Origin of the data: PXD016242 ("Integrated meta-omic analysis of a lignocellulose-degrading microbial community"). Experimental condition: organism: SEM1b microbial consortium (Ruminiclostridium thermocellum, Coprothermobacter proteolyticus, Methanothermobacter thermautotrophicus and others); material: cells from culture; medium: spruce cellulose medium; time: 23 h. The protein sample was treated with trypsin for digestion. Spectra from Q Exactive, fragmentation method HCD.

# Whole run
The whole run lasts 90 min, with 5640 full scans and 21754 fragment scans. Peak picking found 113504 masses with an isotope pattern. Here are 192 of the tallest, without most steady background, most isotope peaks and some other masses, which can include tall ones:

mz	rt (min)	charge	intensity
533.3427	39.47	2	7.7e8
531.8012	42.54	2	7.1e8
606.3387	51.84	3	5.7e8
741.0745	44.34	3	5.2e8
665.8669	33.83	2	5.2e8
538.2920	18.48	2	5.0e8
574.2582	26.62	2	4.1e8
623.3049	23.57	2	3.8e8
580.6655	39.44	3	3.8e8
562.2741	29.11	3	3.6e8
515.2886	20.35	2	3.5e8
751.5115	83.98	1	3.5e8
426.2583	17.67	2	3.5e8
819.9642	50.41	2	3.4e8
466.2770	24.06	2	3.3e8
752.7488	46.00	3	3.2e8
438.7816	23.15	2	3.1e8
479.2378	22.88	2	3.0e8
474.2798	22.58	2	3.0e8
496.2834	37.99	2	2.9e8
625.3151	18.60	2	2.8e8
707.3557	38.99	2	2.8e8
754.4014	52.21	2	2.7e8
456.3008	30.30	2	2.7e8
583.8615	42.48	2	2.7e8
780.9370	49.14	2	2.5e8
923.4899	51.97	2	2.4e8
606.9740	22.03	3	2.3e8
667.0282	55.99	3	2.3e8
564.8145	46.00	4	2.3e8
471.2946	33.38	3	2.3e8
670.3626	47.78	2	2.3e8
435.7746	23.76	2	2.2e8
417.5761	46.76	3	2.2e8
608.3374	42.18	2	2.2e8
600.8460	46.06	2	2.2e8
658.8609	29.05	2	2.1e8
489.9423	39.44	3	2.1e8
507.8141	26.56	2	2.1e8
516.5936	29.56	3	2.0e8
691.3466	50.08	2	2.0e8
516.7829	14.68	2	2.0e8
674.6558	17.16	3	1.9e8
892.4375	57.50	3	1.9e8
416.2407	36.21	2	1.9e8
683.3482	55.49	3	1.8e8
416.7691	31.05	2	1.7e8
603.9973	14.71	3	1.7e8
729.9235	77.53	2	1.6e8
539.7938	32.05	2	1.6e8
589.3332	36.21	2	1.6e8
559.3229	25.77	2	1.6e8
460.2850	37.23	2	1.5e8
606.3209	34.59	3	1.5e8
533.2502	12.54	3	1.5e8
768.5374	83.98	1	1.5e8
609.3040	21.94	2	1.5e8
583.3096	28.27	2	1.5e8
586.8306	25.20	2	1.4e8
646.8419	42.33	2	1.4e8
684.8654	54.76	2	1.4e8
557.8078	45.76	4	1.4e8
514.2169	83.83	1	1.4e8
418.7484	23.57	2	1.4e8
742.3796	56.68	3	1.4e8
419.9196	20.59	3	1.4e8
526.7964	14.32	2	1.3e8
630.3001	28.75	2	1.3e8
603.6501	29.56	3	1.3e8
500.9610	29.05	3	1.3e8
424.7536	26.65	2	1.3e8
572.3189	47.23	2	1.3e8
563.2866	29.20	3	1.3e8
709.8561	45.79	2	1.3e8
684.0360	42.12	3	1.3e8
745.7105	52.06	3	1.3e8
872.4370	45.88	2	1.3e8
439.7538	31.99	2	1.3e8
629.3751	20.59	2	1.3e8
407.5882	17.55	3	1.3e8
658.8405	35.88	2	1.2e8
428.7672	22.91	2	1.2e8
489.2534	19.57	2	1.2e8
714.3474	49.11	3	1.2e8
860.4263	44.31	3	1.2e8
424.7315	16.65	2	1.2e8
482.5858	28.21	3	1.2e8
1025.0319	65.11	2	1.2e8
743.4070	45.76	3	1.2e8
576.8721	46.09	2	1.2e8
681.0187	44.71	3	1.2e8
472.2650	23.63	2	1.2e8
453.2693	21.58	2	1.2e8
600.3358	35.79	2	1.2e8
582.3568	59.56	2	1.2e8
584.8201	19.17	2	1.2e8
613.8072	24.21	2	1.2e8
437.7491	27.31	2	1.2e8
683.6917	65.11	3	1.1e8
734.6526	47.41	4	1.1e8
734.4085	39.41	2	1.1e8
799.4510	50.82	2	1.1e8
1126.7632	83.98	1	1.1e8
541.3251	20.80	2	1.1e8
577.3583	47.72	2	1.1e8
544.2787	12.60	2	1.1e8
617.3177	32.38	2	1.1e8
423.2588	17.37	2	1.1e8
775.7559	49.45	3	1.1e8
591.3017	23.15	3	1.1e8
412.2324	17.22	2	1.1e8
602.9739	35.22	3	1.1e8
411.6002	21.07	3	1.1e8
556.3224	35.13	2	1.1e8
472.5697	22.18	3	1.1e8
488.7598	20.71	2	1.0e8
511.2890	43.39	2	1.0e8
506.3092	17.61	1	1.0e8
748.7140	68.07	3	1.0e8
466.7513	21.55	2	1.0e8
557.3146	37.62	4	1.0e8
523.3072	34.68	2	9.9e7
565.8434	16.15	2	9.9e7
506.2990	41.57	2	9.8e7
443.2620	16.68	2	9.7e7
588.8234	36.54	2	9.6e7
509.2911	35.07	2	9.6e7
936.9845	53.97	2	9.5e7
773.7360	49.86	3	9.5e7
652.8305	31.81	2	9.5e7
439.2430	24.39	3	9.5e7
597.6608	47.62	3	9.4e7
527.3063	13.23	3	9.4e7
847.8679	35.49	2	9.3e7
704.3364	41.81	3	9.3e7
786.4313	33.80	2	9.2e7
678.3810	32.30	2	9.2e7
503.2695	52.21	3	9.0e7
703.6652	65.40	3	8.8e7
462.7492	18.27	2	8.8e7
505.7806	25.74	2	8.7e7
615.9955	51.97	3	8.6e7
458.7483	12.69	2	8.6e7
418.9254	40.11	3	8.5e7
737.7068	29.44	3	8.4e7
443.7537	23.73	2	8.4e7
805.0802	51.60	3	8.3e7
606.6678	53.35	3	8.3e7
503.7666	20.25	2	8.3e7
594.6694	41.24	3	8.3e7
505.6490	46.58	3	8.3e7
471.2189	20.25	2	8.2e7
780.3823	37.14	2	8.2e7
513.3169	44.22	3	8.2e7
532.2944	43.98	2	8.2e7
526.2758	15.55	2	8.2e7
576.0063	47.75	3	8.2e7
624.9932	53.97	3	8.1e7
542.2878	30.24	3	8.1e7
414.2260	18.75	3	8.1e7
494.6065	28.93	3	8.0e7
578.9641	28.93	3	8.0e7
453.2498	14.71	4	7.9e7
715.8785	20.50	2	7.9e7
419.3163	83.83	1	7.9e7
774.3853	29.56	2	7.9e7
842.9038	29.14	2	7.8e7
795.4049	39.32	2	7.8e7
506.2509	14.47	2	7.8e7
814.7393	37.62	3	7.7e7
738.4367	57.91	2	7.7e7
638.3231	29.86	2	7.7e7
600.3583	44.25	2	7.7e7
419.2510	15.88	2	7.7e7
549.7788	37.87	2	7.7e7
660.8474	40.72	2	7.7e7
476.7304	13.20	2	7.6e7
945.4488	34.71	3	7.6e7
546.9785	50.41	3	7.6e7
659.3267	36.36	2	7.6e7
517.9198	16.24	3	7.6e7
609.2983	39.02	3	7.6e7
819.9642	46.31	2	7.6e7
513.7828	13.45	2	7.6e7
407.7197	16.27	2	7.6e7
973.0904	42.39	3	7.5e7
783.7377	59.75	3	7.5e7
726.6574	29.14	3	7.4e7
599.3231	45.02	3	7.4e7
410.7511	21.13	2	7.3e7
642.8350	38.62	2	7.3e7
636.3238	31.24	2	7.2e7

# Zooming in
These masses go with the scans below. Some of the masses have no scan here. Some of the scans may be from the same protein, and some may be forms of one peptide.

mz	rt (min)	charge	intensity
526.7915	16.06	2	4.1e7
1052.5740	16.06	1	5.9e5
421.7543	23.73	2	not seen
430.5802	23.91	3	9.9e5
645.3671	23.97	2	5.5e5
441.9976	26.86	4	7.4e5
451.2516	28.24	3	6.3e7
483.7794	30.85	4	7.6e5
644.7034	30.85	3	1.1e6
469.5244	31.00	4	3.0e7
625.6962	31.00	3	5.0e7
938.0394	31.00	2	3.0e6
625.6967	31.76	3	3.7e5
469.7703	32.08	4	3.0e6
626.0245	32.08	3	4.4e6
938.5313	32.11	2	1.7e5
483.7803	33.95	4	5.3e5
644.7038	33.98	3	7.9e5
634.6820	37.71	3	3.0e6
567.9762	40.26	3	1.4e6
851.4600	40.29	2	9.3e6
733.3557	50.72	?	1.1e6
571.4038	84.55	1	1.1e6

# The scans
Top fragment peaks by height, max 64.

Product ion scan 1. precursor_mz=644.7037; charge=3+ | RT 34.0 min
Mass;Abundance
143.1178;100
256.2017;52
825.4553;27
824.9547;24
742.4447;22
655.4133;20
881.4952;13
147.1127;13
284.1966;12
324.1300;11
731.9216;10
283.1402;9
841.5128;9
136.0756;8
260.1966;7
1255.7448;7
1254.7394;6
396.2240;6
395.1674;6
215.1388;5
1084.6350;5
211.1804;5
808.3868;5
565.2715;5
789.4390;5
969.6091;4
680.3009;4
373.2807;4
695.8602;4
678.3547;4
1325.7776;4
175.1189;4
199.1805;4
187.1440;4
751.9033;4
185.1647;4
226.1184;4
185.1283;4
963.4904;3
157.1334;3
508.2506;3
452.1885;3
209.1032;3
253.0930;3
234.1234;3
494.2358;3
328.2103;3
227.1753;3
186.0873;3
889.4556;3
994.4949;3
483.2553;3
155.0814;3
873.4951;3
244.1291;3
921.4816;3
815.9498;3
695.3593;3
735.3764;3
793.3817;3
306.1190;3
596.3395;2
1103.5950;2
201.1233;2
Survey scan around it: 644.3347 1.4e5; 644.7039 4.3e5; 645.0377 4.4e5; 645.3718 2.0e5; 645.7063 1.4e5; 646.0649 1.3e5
Assigned peaks: 143.1178 -> a1; 147.1127 -> y1; 155.0814 -> PG internal; 157.1334 -> LA-CO internal; 185.1283 -> LA internal; 186.0873 -> GQ internal; 187.1440 -> y3++; 199.1805 -> LI-CO internal; 209.1032 -> HA internal; 227.1753 -> LI internal; 244.1291 -> DK internal; 253.0930 -> DH internal; 256.2017 -> a2; 260.1966 -> y2; 283.1402 -> PGQ internal; 284.1966 -> b2; 324.1300 -> ADH internal; 328.2103 -> y6++; 373.2807 -> y3; 395.1674 -> ADHA internal; 396.2240 -> PGQL internal; 655.4133 -> y6; 678.3547 -> b6; 731.9216 -> y14++; 735.3764 -> b7; 742.4447 -> y7; 789.4390 -> y15++; 815.9498 -> y16-H2O++; 824.9547 -> y16++; 825.4553 -> y16++ isotope; 841.5128 -> y8; 881.4952 -> y17++; 963.4904 -> b9; 969.6091 -> y9; 1084.6350 -> y10; 1254.7394 -> y12; 1255.7448 -> y12 isotope; 1325.7776 -> y13
Best hit: [+57.0215]-ILADHAGLDKVSPGQLIK 0.85

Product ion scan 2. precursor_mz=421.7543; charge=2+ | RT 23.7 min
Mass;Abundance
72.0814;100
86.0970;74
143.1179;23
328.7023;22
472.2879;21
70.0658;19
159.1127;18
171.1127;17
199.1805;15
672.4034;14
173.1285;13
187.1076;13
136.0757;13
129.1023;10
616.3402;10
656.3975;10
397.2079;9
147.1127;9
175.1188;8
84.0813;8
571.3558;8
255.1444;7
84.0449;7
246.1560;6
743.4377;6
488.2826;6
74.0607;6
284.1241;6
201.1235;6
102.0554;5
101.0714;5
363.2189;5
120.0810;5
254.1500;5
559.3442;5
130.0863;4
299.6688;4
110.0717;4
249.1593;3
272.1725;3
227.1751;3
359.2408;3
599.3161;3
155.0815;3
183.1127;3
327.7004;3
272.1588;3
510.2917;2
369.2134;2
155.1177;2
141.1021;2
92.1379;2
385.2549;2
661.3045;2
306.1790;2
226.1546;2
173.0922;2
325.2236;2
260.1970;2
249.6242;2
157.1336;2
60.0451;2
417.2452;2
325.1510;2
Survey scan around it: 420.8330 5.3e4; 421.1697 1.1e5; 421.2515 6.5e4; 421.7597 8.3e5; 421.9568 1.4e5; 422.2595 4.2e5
Assigned peaks: 60.0451 -> imm. S; 70.0658 -> imm. P; 72.0814 -> imm. V; 84.0813 -> imm. K-NH3; 86.0970 -> imm. L/I; 129.1023 -> y1-H2O; 130.0863 -> y1-NH3; 147.1127 -> y1; 155.0815 -> PG internal; 159.1127 -> a2; 187.1076 -> b2; 199.1805 -> LI-CO internal; 227.1751 -> LI internal; 260.1970 -> y2; 284.1241 -> PGQ[+0.9840] internal; 328.7023 -> y6++; 397.2079 -> PGQ[+0.9840]L internal; 510.2917 -> PGQ[+0.9840]LI internal; 559.3442 -> y5; 656.3975 -> y6
Best hit: VSPGQ[+0.9840]LIK 0.65

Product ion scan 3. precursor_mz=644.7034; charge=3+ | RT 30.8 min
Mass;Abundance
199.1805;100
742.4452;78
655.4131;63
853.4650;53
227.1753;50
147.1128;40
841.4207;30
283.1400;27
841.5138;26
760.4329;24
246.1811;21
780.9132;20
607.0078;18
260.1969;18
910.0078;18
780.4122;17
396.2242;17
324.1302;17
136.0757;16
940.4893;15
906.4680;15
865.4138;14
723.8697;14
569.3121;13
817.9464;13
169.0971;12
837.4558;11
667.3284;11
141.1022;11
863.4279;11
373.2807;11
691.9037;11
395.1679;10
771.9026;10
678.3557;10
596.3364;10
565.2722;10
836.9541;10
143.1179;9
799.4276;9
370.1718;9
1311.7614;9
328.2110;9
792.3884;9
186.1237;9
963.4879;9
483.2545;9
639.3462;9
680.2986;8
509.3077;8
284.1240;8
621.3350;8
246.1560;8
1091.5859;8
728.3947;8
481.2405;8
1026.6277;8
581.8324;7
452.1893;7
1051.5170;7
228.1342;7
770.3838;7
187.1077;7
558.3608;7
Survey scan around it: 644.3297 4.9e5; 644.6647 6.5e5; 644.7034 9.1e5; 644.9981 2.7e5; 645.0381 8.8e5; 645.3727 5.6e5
The same precursor as scan 1, but 3 min earlier. A modification may sit on another residue here, which would move the fragments between the two sites. Recurring here: that scan's y1, y2, y3, y6, y6++, y7 and y8.
Assigned peaks: 147.1128 -> y1; 169.0971 -> VS-H2O internal; 187.1077 -> VS internal; 199.1805 -> a2; 227.1753 -> b2; 260.1969 -> y2; 283.1400 -> PGQ internal; 324.1302 -> ADH internal; 328.2110 -> y6++; 370.1718 -> SPGQ internal; 373.2807 -> y3; 395.1679 -> ADHA internal; 396.2242 -> b8++; 509.3077 -> PGQLI internal; 558.3608 -> y5; 569.3121 -> y16+++; 607.0078 -> y17+++; 621.3350 -> b6; 639.3462 -> b12++; 655.4131 -> y6; 678.3557 -> b7; 691.9037 -> y13++; 742.4452 -> y7; 760.4329 -> y14++; 771.9026 -> b15-NH3++; 780.4122 -> b15++; 780.9132 -> b15++ isotope; 817.9464 -> y15++; 836.9541 -> b16++; 837.4558 -> b16++ isotope; 841.5138 -> y8; 853.4650 -> y16++; 906.4680 -> b9; 910.0078 -> y17++; 1026.6277 -> y9; 1091.5859 -> b10; 1311.7614 -> y12
Best hit: ILADHAGLDK[+57.0215]VSPGQLIK 0.90

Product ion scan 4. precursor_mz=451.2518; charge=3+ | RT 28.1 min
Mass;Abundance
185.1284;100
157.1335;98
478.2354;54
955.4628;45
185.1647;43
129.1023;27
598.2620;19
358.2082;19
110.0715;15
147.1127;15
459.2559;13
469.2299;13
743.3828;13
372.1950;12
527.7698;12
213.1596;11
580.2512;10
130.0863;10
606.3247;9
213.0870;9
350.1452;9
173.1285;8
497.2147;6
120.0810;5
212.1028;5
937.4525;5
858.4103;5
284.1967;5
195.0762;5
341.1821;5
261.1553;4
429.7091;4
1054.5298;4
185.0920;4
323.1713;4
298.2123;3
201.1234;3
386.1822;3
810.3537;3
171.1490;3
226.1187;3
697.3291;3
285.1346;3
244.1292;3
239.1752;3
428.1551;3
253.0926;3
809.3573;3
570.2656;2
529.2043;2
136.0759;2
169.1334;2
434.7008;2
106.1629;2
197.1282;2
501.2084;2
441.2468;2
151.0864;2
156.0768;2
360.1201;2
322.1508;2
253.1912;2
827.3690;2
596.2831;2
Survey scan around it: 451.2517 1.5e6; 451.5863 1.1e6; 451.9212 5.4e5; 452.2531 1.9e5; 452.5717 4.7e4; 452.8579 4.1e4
Assigned peaks: 110.0715 -> imm. H; 120.0810 -> imm. F; 129.1023 -> y1-H2O; 130.0863 -> y1-NH3; 147.1127 -> y1; 157.1335 -> a2; 169.1334 -> VP-CO internal; 185.0920 -> PD-CO internal; 185.1284 -> b2; 185.1647 -> IV-CO internal; 197.1282 -> VP internal; 212.1028 -> PN internal; 213.0870 -> PD internal; 213.1596 -> IV internal; 244.1292 -> y2-NH3; 253.0926 -> DH internal; 261.1553 -> y2; 284.1967 -> AIV internal; 285.1346 -> HF internal; 298.2123 -> b3; 341.1821 -> y3-NH3; 350.1452 -> PDH internal; 358.2082 -> y3; 372.1950 -> y6++; 386.1822 -> HFT internal; 429.7091 -> y7++; 441.2468 -> y4-H2O; 459.2559 -> y4; 469.2299 -> y8-H2O++; 478.2354 -> y8++; 497.2147 -> PDHF internal; 501.2084 -> DHFT internal; 527.7698 -> y9++; 598.2620 -> PDHFT internal; 606.3247 -> y5; 743.3828 -> y6; 858.4103 -> y7; 937.4525 -> y8-H2O; 955.4628 -> y8; 1054.5298 -> y9
Best hit: IAIVPDHFTPNK 0.50; IALVPDHFTPNK 0.50
The sequence fits with Ile and with Leu.

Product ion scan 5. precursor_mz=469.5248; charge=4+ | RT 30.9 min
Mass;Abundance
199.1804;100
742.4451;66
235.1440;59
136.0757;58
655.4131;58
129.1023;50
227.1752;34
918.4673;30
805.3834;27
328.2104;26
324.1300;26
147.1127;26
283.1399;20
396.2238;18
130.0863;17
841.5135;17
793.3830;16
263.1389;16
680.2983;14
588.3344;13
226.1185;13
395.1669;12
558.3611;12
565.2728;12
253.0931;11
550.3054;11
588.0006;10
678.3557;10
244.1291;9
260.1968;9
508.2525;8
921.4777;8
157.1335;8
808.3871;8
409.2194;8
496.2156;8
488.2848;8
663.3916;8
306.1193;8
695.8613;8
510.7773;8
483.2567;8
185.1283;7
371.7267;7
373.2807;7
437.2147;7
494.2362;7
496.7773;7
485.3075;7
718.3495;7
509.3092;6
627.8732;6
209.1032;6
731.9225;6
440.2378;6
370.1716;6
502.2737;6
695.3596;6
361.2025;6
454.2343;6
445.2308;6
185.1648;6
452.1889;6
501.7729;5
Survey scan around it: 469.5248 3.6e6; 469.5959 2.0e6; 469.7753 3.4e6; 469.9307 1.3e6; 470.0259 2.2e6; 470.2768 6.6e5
Against scan 3, this peptide measures about 57.02 Da lighter. Recurring here: scan 3's y1, y2, y3, y5, y6, y6++, y7 and y8. Shifted by that mass, divided by the ion's charge: that scan's y13++ to 663.3916, y14++ to 731.9225, y17+++ to 588.0006.
Assigned peaks: 129.1023 -> y1-H2O; 130.0863 -> y1-NH3; 147.1127 -> y1; 157.1335 -> LA-CO internal; 185.1283 -> LA internal; 199.1804 -> a2; 209.1032 -> HA internal; 227.1752 -> b2; 244.1291 -> DK internal; 253.0931 -> DH internal; 260.1968 -> y2; 283.1399 -> PGQ internal; 324.1300 -> ADH internal; 328.2104 -> y6++; 370.1716 -> SPGQ internal; 371.7267 -> y7++; 373.2807 -> y3; 395.1669 -> ADHA internal; 396.2238 -> b8++; 437.2147 -> LADH internal; 485.3075 -> y9++; 488.2848 -> y14+++; 509.3092 -> PGQLI internal; 558.3611 -> y5; 588.0006 -> y17+++; 588.3344 -> y17+++ isotope; 627.8732 -> y12++; 655.4131 -> y6; 663.3916 -> y13++; 678.3557 -> b7; 731.9225 -> y14++; 742.4451 -> y7; 841.5135 -> y8
Best hit: ILADHAGLDKVSPGQLIK 0.99

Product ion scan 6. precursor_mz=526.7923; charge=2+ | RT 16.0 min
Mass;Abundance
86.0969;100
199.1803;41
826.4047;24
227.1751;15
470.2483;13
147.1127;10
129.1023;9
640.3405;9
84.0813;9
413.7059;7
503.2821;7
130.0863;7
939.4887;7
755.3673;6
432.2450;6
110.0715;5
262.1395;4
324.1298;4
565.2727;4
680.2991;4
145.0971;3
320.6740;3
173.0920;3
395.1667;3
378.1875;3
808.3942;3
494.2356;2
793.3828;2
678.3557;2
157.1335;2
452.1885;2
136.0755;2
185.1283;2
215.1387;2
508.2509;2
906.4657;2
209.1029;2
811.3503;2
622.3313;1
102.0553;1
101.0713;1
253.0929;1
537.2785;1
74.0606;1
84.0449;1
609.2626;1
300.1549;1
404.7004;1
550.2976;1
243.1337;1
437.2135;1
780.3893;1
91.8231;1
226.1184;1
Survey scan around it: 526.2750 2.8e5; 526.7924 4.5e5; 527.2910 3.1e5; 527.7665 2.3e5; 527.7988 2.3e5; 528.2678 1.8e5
Compared with scan 5, the neutral mass is about 822.50 Da lighter. Recurring here: that scan's b2, b7 and y1. Moved by the same mass, divided by the ion's charge: scan 5's y14++ to 320.6740 (y6++ here).
Assigned peaks: 84.0813 -> imm. K-NH3; 86.0969 -> imm. L/I; 110.0715 -> imm. H; 129.1023 -> y1-H2O; 130.0863 -> y1-NH3; 147.1127 -> y1; 157.1335 -> LA-CO internal; 185.1283 -> LA internal; 199.1803 -> a2; 209.1029 -> HA internal; 227.1751 -> b2; 253.0929 -> DH internal; 262.1395 -> y2; 300.1549 -> LAD internal; 320.6740 -> y6++; 324.1298 -> ADH internal; 378.1875 -> y7++; 395.1667 -> ADHA internal; 404.7004 -> y8-H2O++; 413.7059 -> y8++; 432.2450 -> y4; 437.2135 -> LADH internal; 470.2483 -> y9++; 503.2821 -> y5; 550.2976 -> b5; 622.3313 -> y6-H2O; 640.3405 -> y6; 678.3557 -> b7; 755.3673 -> y7; 808.3942 -> y8-H2O; 826.4047 -> y8; 906.4657 -> b9; 939.4887 -> y9
Best hit: ILADHAGLDK 0.99

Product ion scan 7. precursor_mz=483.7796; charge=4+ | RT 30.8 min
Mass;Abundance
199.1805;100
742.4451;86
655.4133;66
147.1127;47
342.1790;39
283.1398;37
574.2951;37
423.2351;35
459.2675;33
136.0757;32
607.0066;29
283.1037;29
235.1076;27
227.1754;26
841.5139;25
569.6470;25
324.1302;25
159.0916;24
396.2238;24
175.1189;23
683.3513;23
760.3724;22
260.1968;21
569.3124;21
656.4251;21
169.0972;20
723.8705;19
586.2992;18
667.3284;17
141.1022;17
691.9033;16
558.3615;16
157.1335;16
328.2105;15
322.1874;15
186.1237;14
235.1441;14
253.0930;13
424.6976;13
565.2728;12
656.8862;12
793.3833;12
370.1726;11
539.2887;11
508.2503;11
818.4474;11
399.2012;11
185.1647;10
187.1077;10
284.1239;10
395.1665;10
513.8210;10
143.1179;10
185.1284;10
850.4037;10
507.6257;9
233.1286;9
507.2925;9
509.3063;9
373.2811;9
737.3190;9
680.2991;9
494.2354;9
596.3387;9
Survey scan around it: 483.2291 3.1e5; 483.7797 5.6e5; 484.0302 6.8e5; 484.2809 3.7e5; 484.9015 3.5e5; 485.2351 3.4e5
Same neutral mass as scan 1, at another charge, but 3 min earlier. A modification may sit on another residue here, which would move the fragments between the two sites. Shared peaks include that scan's y1, y2, y3, y6, y6++, y7 and y8.
Assigned peaks: 147.1127 -> y1; 199.1805 -> a2; 227.1754 -> b2; 260.1968 -> y2; 283.1398 -> PGQ internal; 324.1302 -> ADH internal; 328.2105 -> y6++; 370.1726 -> SPGQ internal; 373.2811 -> y3; 395.1665 -> ADHA internal; 396.2238 -> b8++; 507.2925 -> y14+++; 507.6257 -> y14+++ isotope; 509.3063 -> PGQLI internal; 513.8210 -> y9++; 558.3615 -> y5; 569.3124 -> y16+++; 569.6470 -> y16+++ isotope; 607.0066 -> y17+++; 655.4133 -> y6; 691.9033 -> y13++; 742.4451 -> y7; 841.5139 -> y8
Best hit: ILADHAGLDK[+57.0215]VSPGQLIK 0.85

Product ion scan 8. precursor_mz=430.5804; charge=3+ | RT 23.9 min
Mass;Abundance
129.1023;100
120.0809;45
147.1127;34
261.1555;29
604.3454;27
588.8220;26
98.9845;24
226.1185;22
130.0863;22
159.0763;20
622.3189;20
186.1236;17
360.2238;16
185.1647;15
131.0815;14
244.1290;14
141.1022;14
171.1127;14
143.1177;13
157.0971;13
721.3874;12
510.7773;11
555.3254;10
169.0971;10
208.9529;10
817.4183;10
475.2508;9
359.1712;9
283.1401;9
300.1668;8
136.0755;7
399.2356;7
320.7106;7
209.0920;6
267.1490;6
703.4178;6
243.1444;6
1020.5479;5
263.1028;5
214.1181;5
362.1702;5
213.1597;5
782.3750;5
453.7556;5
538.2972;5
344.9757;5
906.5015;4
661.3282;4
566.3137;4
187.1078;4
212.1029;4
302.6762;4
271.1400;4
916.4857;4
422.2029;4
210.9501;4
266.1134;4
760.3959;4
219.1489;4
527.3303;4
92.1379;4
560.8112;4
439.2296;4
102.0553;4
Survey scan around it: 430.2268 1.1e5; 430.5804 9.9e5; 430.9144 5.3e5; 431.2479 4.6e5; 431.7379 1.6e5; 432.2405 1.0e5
Assigned peaks: 120.0809 -> imm. F; 129.1023 -> y1-H2O; 130.0863 -> y1-NH3; 131.0815 -> y2++; 143.1177 -> a2; 147.1127 -> y1; 171.1127 -> b2; 243.1444 -> y2-H2O; 244.1290 -> y2-NH3; 261.1555 -> y2; 271.1400 -> GVN internal; 360.2238 -> y3; 362.1702 -> VFD internal; 399.2356 -> b7-H2O++; 453.7556 -> y7++; 475.2508 -> y4; 510.7773 -> y8++; 588.8220 -> y10++; 622.3189 -> y5; 721.3874 -> y6; 906.5015 -> y7; 1020.5479 -> y8
Best hit: IGVNK[+57.0215]VFDVNK 0.90

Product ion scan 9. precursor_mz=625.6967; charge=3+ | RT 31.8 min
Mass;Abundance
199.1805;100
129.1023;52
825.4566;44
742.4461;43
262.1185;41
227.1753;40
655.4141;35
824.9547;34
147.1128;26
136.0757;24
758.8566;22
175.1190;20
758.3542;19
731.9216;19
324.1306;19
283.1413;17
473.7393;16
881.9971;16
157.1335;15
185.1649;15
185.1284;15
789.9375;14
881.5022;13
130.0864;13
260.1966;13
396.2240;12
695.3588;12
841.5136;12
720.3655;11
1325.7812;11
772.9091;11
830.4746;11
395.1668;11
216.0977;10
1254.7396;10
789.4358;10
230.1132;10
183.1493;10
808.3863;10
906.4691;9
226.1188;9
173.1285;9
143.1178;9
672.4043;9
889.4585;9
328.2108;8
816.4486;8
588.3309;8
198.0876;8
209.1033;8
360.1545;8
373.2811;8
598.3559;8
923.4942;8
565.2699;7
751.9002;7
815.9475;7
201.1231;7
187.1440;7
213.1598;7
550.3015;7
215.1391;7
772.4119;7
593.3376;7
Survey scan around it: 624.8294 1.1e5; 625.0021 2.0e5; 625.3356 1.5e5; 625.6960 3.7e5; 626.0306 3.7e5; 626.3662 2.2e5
Same neutral mass as scan 5, in a different charge state. Shared peaks include that scan's y1, y2, y3, y6, y6++, y7, y8 and y14++.
Assigned peaks: 129.1023 -> y1-H2O; 130.0864 -> y1-NH3; 147.1128 -> y1; 157.1335 -> LA-CO internal; 185.1284 -> LA internal; 187.1440 -> y3++; 199.1805 -> a2; 209.1033 -> HA internal; 227.1753 -> b2; 260.1966 -> y2; 283.1413 -> PGQ internal; 324.1306 -> ADH internal; 328.2108 -> y6++; 373.2811 -> y3; 395.1668 -> ADHA internal; 396.2240 -> b8++; 550.3015 -> b5; 655.4141 -> y6; 731.9216 -> y14++; 742.4461 -> y7; 751.9002 -> b15++; 789.4358 -> y15++; 789.9375 -> y15++ isotope; 815.9475 -> y16-H2O++; 816.4486 -> y16-NH3++; 824.9547 -> y16++; 825.4566 -> y16++ isotope; 841.5136 -> y8; 881.5022 -> y17++; 881.9971 -> y17++ isotope; 906.4691 -> b9; 1254.7396 -> y12; 1325.7812 -> y13
Best hit: ILADHAGLDKVSPGQLIK 0.99

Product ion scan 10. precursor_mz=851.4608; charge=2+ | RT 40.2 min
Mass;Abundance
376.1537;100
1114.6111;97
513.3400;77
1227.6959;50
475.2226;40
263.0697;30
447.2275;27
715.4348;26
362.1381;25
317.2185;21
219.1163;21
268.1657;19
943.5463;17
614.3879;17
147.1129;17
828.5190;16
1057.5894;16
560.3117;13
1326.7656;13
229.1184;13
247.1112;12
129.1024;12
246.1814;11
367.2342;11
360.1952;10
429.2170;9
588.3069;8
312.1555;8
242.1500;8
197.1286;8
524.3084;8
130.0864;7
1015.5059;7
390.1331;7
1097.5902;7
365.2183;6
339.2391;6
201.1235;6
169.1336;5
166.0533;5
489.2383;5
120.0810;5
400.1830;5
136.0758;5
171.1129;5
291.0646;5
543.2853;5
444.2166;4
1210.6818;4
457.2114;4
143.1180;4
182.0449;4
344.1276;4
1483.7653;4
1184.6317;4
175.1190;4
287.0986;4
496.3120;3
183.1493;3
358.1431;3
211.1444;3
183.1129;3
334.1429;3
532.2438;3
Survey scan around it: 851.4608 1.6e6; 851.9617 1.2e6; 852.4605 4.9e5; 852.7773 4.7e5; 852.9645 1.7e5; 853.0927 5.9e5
Assigned peaks: 129.1024 -> y1-H2O; 130.0864 -> y1-NH3; 143.1180 -> LG-CO internal; 147.1129 -> y1; 169.1336 -> PV-CO internal; 171.1129 -> LG internal; 197.1286 -> PV internal; 201.1235 -> a2; 219.1163 -> M[+15.9949]V-CO internal; 229.1184 -> b2; 246.1814 -> y2; 247.1112 -> M[+15.9949]V internal; 263.0697 -> DM[+15.9949] internal; 268.1657 -> PVA internal; 287.0986 -> GND internal; 312.1555 -> b3-CH4SO; 317.2185 -> y3; 358.1431 -> b3-H2O; 360.1952 -> M[+15.9949]VL internal; 362.1381 -> DM[+15.9949]V internal; 367.2342 -> PVAV internal; 376.1537 -> b3; 400.1830 -> LGND internal; 447.2275 -> a4; 457.2114 -> b4-H2O; 475.2226 -> b4; 496.3120 -> y5-NH3; 513.3400 -> y5; 524.3084 -> b5-CH4SO; 560.3117 -> a5; 588.3069 -> b5; 614.3879 -> y6; 715.4348 -> y7; 828.5190 -> y8; 943.5463 -> y9; 1057.5894 -> y10; 1097.5902 -> y11-NH3; 1114.6111 -> y11; 1227.6959 -> y12; 1326.7656 -> y13
Best hit: LDM[+15.9949]VLGNDITTPVAVK 0.99

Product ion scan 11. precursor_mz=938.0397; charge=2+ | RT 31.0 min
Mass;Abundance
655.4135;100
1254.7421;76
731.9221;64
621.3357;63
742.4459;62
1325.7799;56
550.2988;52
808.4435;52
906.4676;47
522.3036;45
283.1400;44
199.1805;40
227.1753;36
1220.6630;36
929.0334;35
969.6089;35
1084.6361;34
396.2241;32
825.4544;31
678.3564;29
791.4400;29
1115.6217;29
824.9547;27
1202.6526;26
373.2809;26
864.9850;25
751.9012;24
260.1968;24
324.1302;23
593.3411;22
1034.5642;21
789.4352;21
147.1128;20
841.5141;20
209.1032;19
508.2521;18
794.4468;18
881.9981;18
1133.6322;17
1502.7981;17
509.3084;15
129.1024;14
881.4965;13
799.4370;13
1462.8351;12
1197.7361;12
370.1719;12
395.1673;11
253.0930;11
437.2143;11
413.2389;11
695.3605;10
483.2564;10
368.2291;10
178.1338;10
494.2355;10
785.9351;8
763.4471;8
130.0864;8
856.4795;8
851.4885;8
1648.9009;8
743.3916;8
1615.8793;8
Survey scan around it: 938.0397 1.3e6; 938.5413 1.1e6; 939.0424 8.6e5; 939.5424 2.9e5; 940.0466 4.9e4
The same neutral mass as scan 9, at another charge. The peaks in common include scan 9's y7, y8, y12, y13, y14++, y15++, y16++ and y17++.
Assigned peaks: 129.1024 -> y1-H2O; 130.0864 -> y1-NH3; 147.1128 -> y1; 199.1805 -> a2; 209.1032 -> HA internal; 227.1753 -> b2; 253.0930 -> DH internal; 260.1968 -> y2; 283.1400 -> PGQ internal; 324.1302 -> ADH internal; 370.1719 -> SPGQ internal; 373.2809 -> y3; 395.1673 -> ADHA internal; 396.2241 -> PGQL internal; 413.2389 -> b4; 437.2143 -> LADH internal; 509.3084 -> PGQLI internal; 522.3036 -> a5; 550.2988 -> b5; 593.3411 -> a6; 621.3357 -> b6; 655.4135 -> y6; 678.3564 -> b7; 731.9221 -> y14++; 742.4459 -> y7; 743.3916 -> b15-NH3++; 751.9012 -> b15++; 763.4471 -> a8; 789.4352 -> y15++; 791.4400 -> b8; 799.4370 -> b16-H2O++; 808.4435 -> b16++; 824.9547 -> y16++; 825.4544 -> y16++ isotope; 841.5141 -> y8; 856.4795 -> b17-NH3++; 864.9850 -> b17++; 881.4965 -> y17++; 881.9981 -> y17++ isotope; 906.4676 -> b9; 929.0334 -> p-H2O++; 969.6089 -> y9; 1034.5642 -> b10; 1084.6361 -> y10; 1115.6217 -> b11-H2O; 1133.6322 -> b11; 1202.6526 -> b12-H2O; 1220.6630 -> b12; 1254.7421 -> y12; 1325.7799 -> y13; 1462.8351 -> y14; 1502.7981 -> b15; 1615.8793 -> b16; 1648.9009 -> y16
Best hit: ILADHAGLDKVSPGQLIK 0.99

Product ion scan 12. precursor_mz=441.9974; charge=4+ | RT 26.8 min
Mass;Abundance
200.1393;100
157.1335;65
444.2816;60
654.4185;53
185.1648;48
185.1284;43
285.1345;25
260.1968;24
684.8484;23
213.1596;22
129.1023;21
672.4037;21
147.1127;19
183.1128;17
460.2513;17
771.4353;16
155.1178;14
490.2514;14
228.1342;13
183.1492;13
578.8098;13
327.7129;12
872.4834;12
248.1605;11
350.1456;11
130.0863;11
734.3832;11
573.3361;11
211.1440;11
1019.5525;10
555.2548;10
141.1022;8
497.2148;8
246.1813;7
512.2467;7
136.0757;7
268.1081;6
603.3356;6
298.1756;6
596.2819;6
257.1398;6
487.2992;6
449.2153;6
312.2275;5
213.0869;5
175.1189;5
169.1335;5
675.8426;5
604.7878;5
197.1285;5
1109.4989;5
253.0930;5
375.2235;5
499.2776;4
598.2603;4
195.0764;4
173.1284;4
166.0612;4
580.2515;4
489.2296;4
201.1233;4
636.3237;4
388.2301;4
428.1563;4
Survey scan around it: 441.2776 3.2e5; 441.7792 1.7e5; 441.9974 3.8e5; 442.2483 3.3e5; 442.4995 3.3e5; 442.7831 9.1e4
Assigned peaks: 129.1023 -> y1-H2O; 130.0863 -> y1-NH3; 147.1127 -> y1; 157.1335 -> a2; 185.1284 -> b2; 260.1968 -> y2; 350.1456 -> PDH internal; 375.2235 -> y3; 449.2153 -> VPDH internal; 497.2148 -> PDHF internal; 512.2467 -> PNK[+57.0215]D internal; 578.8098 -> y9++; 598.2603 -> PDHFT internal; 636.3237 -> y10++; 675.8426 -> y11-H2O++; 684.8484 -> y11++; 734.3832 -> y12++; 771.4353 -> y6; 872.4834 -> y7; 1019.5525 -> y8
Best hit: IAIVPDHFTPNK[+57.0215]DIK 0.35; IALVPDHFTPNK[+57.0215]DIK 0.35
The sequence fits with Ile and with Leu.

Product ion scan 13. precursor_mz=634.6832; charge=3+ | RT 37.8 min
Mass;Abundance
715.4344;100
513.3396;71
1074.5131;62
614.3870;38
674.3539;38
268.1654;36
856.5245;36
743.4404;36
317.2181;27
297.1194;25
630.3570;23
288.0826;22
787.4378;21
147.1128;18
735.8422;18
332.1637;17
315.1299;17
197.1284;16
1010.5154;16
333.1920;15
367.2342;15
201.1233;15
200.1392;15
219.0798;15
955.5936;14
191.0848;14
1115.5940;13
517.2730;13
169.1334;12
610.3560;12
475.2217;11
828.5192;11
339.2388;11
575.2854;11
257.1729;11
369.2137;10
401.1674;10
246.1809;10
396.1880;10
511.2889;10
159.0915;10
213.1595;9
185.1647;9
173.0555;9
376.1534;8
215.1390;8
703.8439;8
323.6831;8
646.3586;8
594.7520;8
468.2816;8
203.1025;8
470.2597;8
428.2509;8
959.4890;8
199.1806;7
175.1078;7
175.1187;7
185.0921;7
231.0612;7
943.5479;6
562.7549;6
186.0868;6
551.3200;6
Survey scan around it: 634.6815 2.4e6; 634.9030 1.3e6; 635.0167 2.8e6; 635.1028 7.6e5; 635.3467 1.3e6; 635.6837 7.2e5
Relative to scan 10, the neutral mass is about 200.12 Da heavier. Shared peaks include scan 10's y1, y2, y3, y5, y6, y7, y8 and y9.
Assigned peaks: 147.1128 -> y1; 169.1334 -> PV-CO internal; 173.0555 -> GN[+0.9840] internal; 175.1078 -> TT-CO internal; 185.0921 -> TT-H2O internal; 185.1647 -> VL-CO internal; 197.1284 -> PV internal; 200.1392 -> b2; 203.1025 -> TT internal; 213.1595 -> VL internal; 215.1390 -> IT internal; 231.0612 -> N[+0.9840]D internal; 246.1809 -> y2; 257.1729 -> y5++; 268.1654 -> PVA internal; 288.0826 -> GN[+0.9840]D internal; 317.2181 -> y3; 367.2342 -> PVAV internal; 369.2137 -> TPVA internal; 376.1534 -> LDM[+15.9949] internal; 401.1674 -> LGN[+0.9840]D internal; 428.2509 -> b4; 475.2217 -> LDM[+15.9949]V internal; 511.2889 -> b5-CH4SO; 513.3396 -> y5; 575.2854 -> b5; 610.3560 -> b6-CH4SO; 614.3870 -> y6; 646.3586 -> a6; 674.3539 -> b6; 715.4344 -> y7; 787.4378 -> b7; 828.5192 -> y8; 943.5479 -> y9; 959.4890 -> b9; 1010.5154 -> b10-CH4SO; 1074.5131 -> b10; 1115.5940 -> y11
Best hit: AKLDM[+15.9949]VLGN[+0.9840]DITTPVAVK 0.98

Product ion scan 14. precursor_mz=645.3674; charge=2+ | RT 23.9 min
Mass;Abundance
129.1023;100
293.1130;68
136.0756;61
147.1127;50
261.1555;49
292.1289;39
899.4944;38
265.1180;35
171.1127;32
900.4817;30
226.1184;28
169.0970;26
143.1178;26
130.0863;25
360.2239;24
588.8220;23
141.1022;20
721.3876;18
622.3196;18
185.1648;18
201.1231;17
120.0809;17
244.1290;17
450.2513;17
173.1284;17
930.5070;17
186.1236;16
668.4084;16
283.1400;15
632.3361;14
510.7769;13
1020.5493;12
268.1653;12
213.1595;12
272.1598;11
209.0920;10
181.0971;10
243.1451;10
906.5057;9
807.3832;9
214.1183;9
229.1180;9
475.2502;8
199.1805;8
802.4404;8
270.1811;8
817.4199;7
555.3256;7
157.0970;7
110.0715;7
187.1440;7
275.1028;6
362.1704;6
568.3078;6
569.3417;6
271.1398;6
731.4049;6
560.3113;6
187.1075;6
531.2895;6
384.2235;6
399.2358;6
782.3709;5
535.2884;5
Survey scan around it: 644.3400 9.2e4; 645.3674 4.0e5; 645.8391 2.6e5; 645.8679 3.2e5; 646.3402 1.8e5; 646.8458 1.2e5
Same neutral mass as scan 8, in a different charge state and at about the same time. Shared peaks include scan 8's y3, y4, y5, y6, y7, y8, y8++ and y10++.
Assigned peaks: 120.0809 -> imm. F; 129.1023 -> y1-H2O; 130.0863 -> y1-NH3; 143.1178 -> a2; 147.1127 -> y1; 171.1127 -> b2; 243.1451 -> y2-H2O; 244.1290 -> y2-NH3; 261.1555 -> y2; 270.1811 -> b3; 271.1398 -> GVN internal; 360.2239 -> y3; 362.1704 -> VFD internal; 384.2235 -> b4; 399.2358 -> b7-H2O++; 475.2502 -> y4; 510.7769 -> y8++; 560.3113 -> y9++; 569.3417 -> b5; 588.8220 -> y10++; 622.3196 -> y5; 668.4084 -> b6; 721.3876 -> y6; 906.5057 -> y7; 930.5070 -> b8; 1020.5493 -> y8
Best hit: IGVNK[+57.0215]VFDVNK 0.90

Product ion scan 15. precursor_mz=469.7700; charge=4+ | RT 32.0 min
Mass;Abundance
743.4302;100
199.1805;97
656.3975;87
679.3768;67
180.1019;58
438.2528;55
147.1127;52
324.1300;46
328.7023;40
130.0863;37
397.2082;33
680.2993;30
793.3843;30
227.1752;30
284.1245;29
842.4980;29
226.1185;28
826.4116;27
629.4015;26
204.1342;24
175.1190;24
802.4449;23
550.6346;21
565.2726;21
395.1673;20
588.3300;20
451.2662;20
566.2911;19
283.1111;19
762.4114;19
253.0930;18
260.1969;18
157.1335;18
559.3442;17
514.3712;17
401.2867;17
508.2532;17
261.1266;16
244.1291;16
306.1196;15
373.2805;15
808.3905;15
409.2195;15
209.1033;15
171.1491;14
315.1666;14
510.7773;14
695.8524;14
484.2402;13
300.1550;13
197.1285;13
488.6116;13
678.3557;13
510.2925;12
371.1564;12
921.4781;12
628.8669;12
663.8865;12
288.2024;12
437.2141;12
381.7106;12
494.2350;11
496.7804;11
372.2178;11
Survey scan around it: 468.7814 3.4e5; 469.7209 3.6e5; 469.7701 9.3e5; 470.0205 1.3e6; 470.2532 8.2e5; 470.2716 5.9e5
Relative to scan 5, this peptide measures about 0.98 Da heavier. Shared peaks include that scan's b2, b7, y1, y2 and y3. Shifted by that mass, divided by the ion's charge: scan 5's y5 to 559.3442, y6 to 656.3975, y6++ to 328.7023, y7 to 743.4302, y7++ to 372.2178.
Assigned peaks: 130.0863 -> y1-NH3; 147.1127 -> y1; 199.1805 -> a2; 227.1752 -> b2; 260.1969 -> y2; 284.1245 -> PGQ[+0.9840] internal; 300.1550 -> LAD internal; 324.1300 -> ADH internal; 328.7023 -> y6++; 371.1564 -> SPGQ[+0.9840] internal; 372.2178 -> y7++; 373.2805 -> y3; 395.1673 -> ADHA internal; 397.2082 -> PGQ[+0.9840]L internal; 437.2141 -> LADH internal; 488.6116 -> y14+++; 510.2925 -> PGQ[+0.9840]LI internal; 550.6346 -> y16+++; 559.3442 -> y5; 588.3300 -> y17+++; 656.3975 -> y6; 663.8865 -> y13++; 678.3557 -> b7; 743.4302 -> y7; 842.4980 -> y8
Best hit: ILADHAGLDKVSPGQ[+0.9840]LIK 0.95

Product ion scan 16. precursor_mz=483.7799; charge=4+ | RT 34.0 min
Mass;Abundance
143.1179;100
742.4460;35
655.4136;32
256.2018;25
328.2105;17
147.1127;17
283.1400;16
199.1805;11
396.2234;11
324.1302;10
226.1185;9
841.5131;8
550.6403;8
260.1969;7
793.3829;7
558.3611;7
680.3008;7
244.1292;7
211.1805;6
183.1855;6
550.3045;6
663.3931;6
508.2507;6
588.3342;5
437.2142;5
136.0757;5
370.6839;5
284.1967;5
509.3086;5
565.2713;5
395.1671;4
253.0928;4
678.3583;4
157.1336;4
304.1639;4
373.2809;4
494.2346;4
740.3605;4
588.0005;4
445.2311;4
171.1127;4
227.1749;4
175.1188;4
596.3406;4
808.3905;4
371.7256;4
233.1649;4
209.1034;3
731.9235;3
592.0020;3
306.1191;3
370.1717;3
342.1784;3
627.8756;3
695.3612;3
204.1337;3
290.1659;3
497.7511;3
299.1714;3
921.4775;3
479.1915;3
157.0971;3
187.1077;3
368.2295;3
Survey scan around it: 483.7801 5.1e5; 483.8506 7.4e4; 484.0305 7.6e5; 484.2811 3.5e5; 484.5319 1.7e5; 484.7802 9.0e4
The same precursor as scan 7, but 3 min later. A modification may sit on another residue here, which would move the fragments between the two sites. Recurring here: that scan's y1, y2, y3, y5, y6, y6++, y7 and y8.
Assigned peaks: 143.1179 -> a1; 147.1127 -> y1; 171.1127 -> b1; 187.1077 -> VS internal; 199.1805 -> LI-CO internal; 209.1034 -> HA internal; 227.1749 -> LI internal; 244.1292 -> DK internal; 253.0928 -> DH internal; 256.2018 -> a2; 260.1969 -> y2; 283.1400 -> PGQ internal; 284.1967 -> b2; 299.1714 -> GQL internal; 304.1639 -> b5++; 324.1302 -> ADH internal; 328.2105 -> y6++; 370.1717 -> SPGQ internal; 371.7256 -> y7++; 373.2809 -> y3; 395.1671 -> ADHA internal; 396.2234 -> PGQL internal; 437.2142 -> LADH internal; 509.3086 -> PGQLI internal; 550.3045 -> y16+++; 550.6403 -> y16+++ isotope; 558.3611 -> y5; 588.0005 -> y17+++; 588.3342 -> y17+++ isotope; 627.8756 -> y12++; 655.4136 -> y6; 663.3931 -> y13++; 678.3583 -> b6; 731.9235 -> y14++; 742.4460 -> y7; 841.5131 -> y8
Best hit: [+57.0215]-ILADHAGLDKVSPGQLIK 0.85

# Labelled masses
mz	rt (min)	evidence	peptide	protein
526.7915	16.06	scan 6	ILADHAGLDK	leuC
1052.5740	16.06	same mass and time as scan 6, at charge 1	ILADHAGLDK	leuC
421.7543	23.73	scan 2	VSPGQ[+0.9840]LIK (uncertain)	leuC, if the peptide is right
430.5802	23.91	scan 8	IGVNK[+57.0215]VFDVNK	leuC
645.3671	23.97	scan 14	IGVNK[+57.0215]VFDVNK	leuC
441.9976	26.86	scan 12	IAIVPDHFTPNK[+57.0215]DIK (only a guess)	leuC, if the peptide is right
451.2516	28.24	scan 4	IAIVPDHFTPNK (I or L uncertain)	leuC
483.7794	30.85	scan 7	ILADHAGLDK[+57.0215]VSPGQLIK	leuC
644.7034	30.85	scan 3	ILADHAGLDK[+57.0215]VSPGQLIK	leuC
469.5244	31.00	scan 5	ILADHAGLDKVSPGQLIK	leuC
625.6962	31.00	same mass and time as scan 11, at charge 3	ILADHAGLDKVSPGQLIK	leuC
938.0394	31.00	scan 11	ILADHAGLDKVSPGQLIK	leuC
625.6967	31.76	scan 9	ILADHAGLDKVSPGQLIK	leuC
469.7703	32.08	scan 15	ILADHAGLDKVSPGQ[+0.9840]LIK	leuC
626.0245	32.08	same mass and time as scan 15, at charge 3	ILADHAGLDKVSPGQ[+0.9840]LIK	leuC
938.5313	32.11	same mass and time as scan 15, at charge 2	ILADHAGLDKVSPGQ[+0.9840]LIK	leuC
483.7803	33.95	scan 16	[+57.0215]-ILADHAGLDKVSPGQLIK	leuC
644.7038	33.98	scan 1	[+57.0215]-ILADHAGLDKVSPGQLIK	leuC
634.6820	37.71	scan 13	AKLDM[+15.9949]VLGN[+0.9840]DITTPVAVK	leuC
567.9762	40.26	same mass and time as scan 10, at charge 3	LDM[+15.9949]VLGNDITTPVAVK	leuC
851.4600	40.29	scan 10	LDM[+15.9949]VLGNDITTPVAVK	leuC
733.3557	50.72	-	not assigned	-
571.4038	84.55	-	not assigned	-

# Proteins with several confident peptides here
- Scans 1, 3, 4, 5, 6, 7, 8, 9, 10, 11, 13, 14, 15 and 16: 6 peptides of 3-isopropylmalate dehydratase large subunit (leuC, A3DHI4, Acetivibrio thermocellus). These scans cover residues 9-44 and 49-71 of its 419 residues. Scans 2 and 12 may belong here too.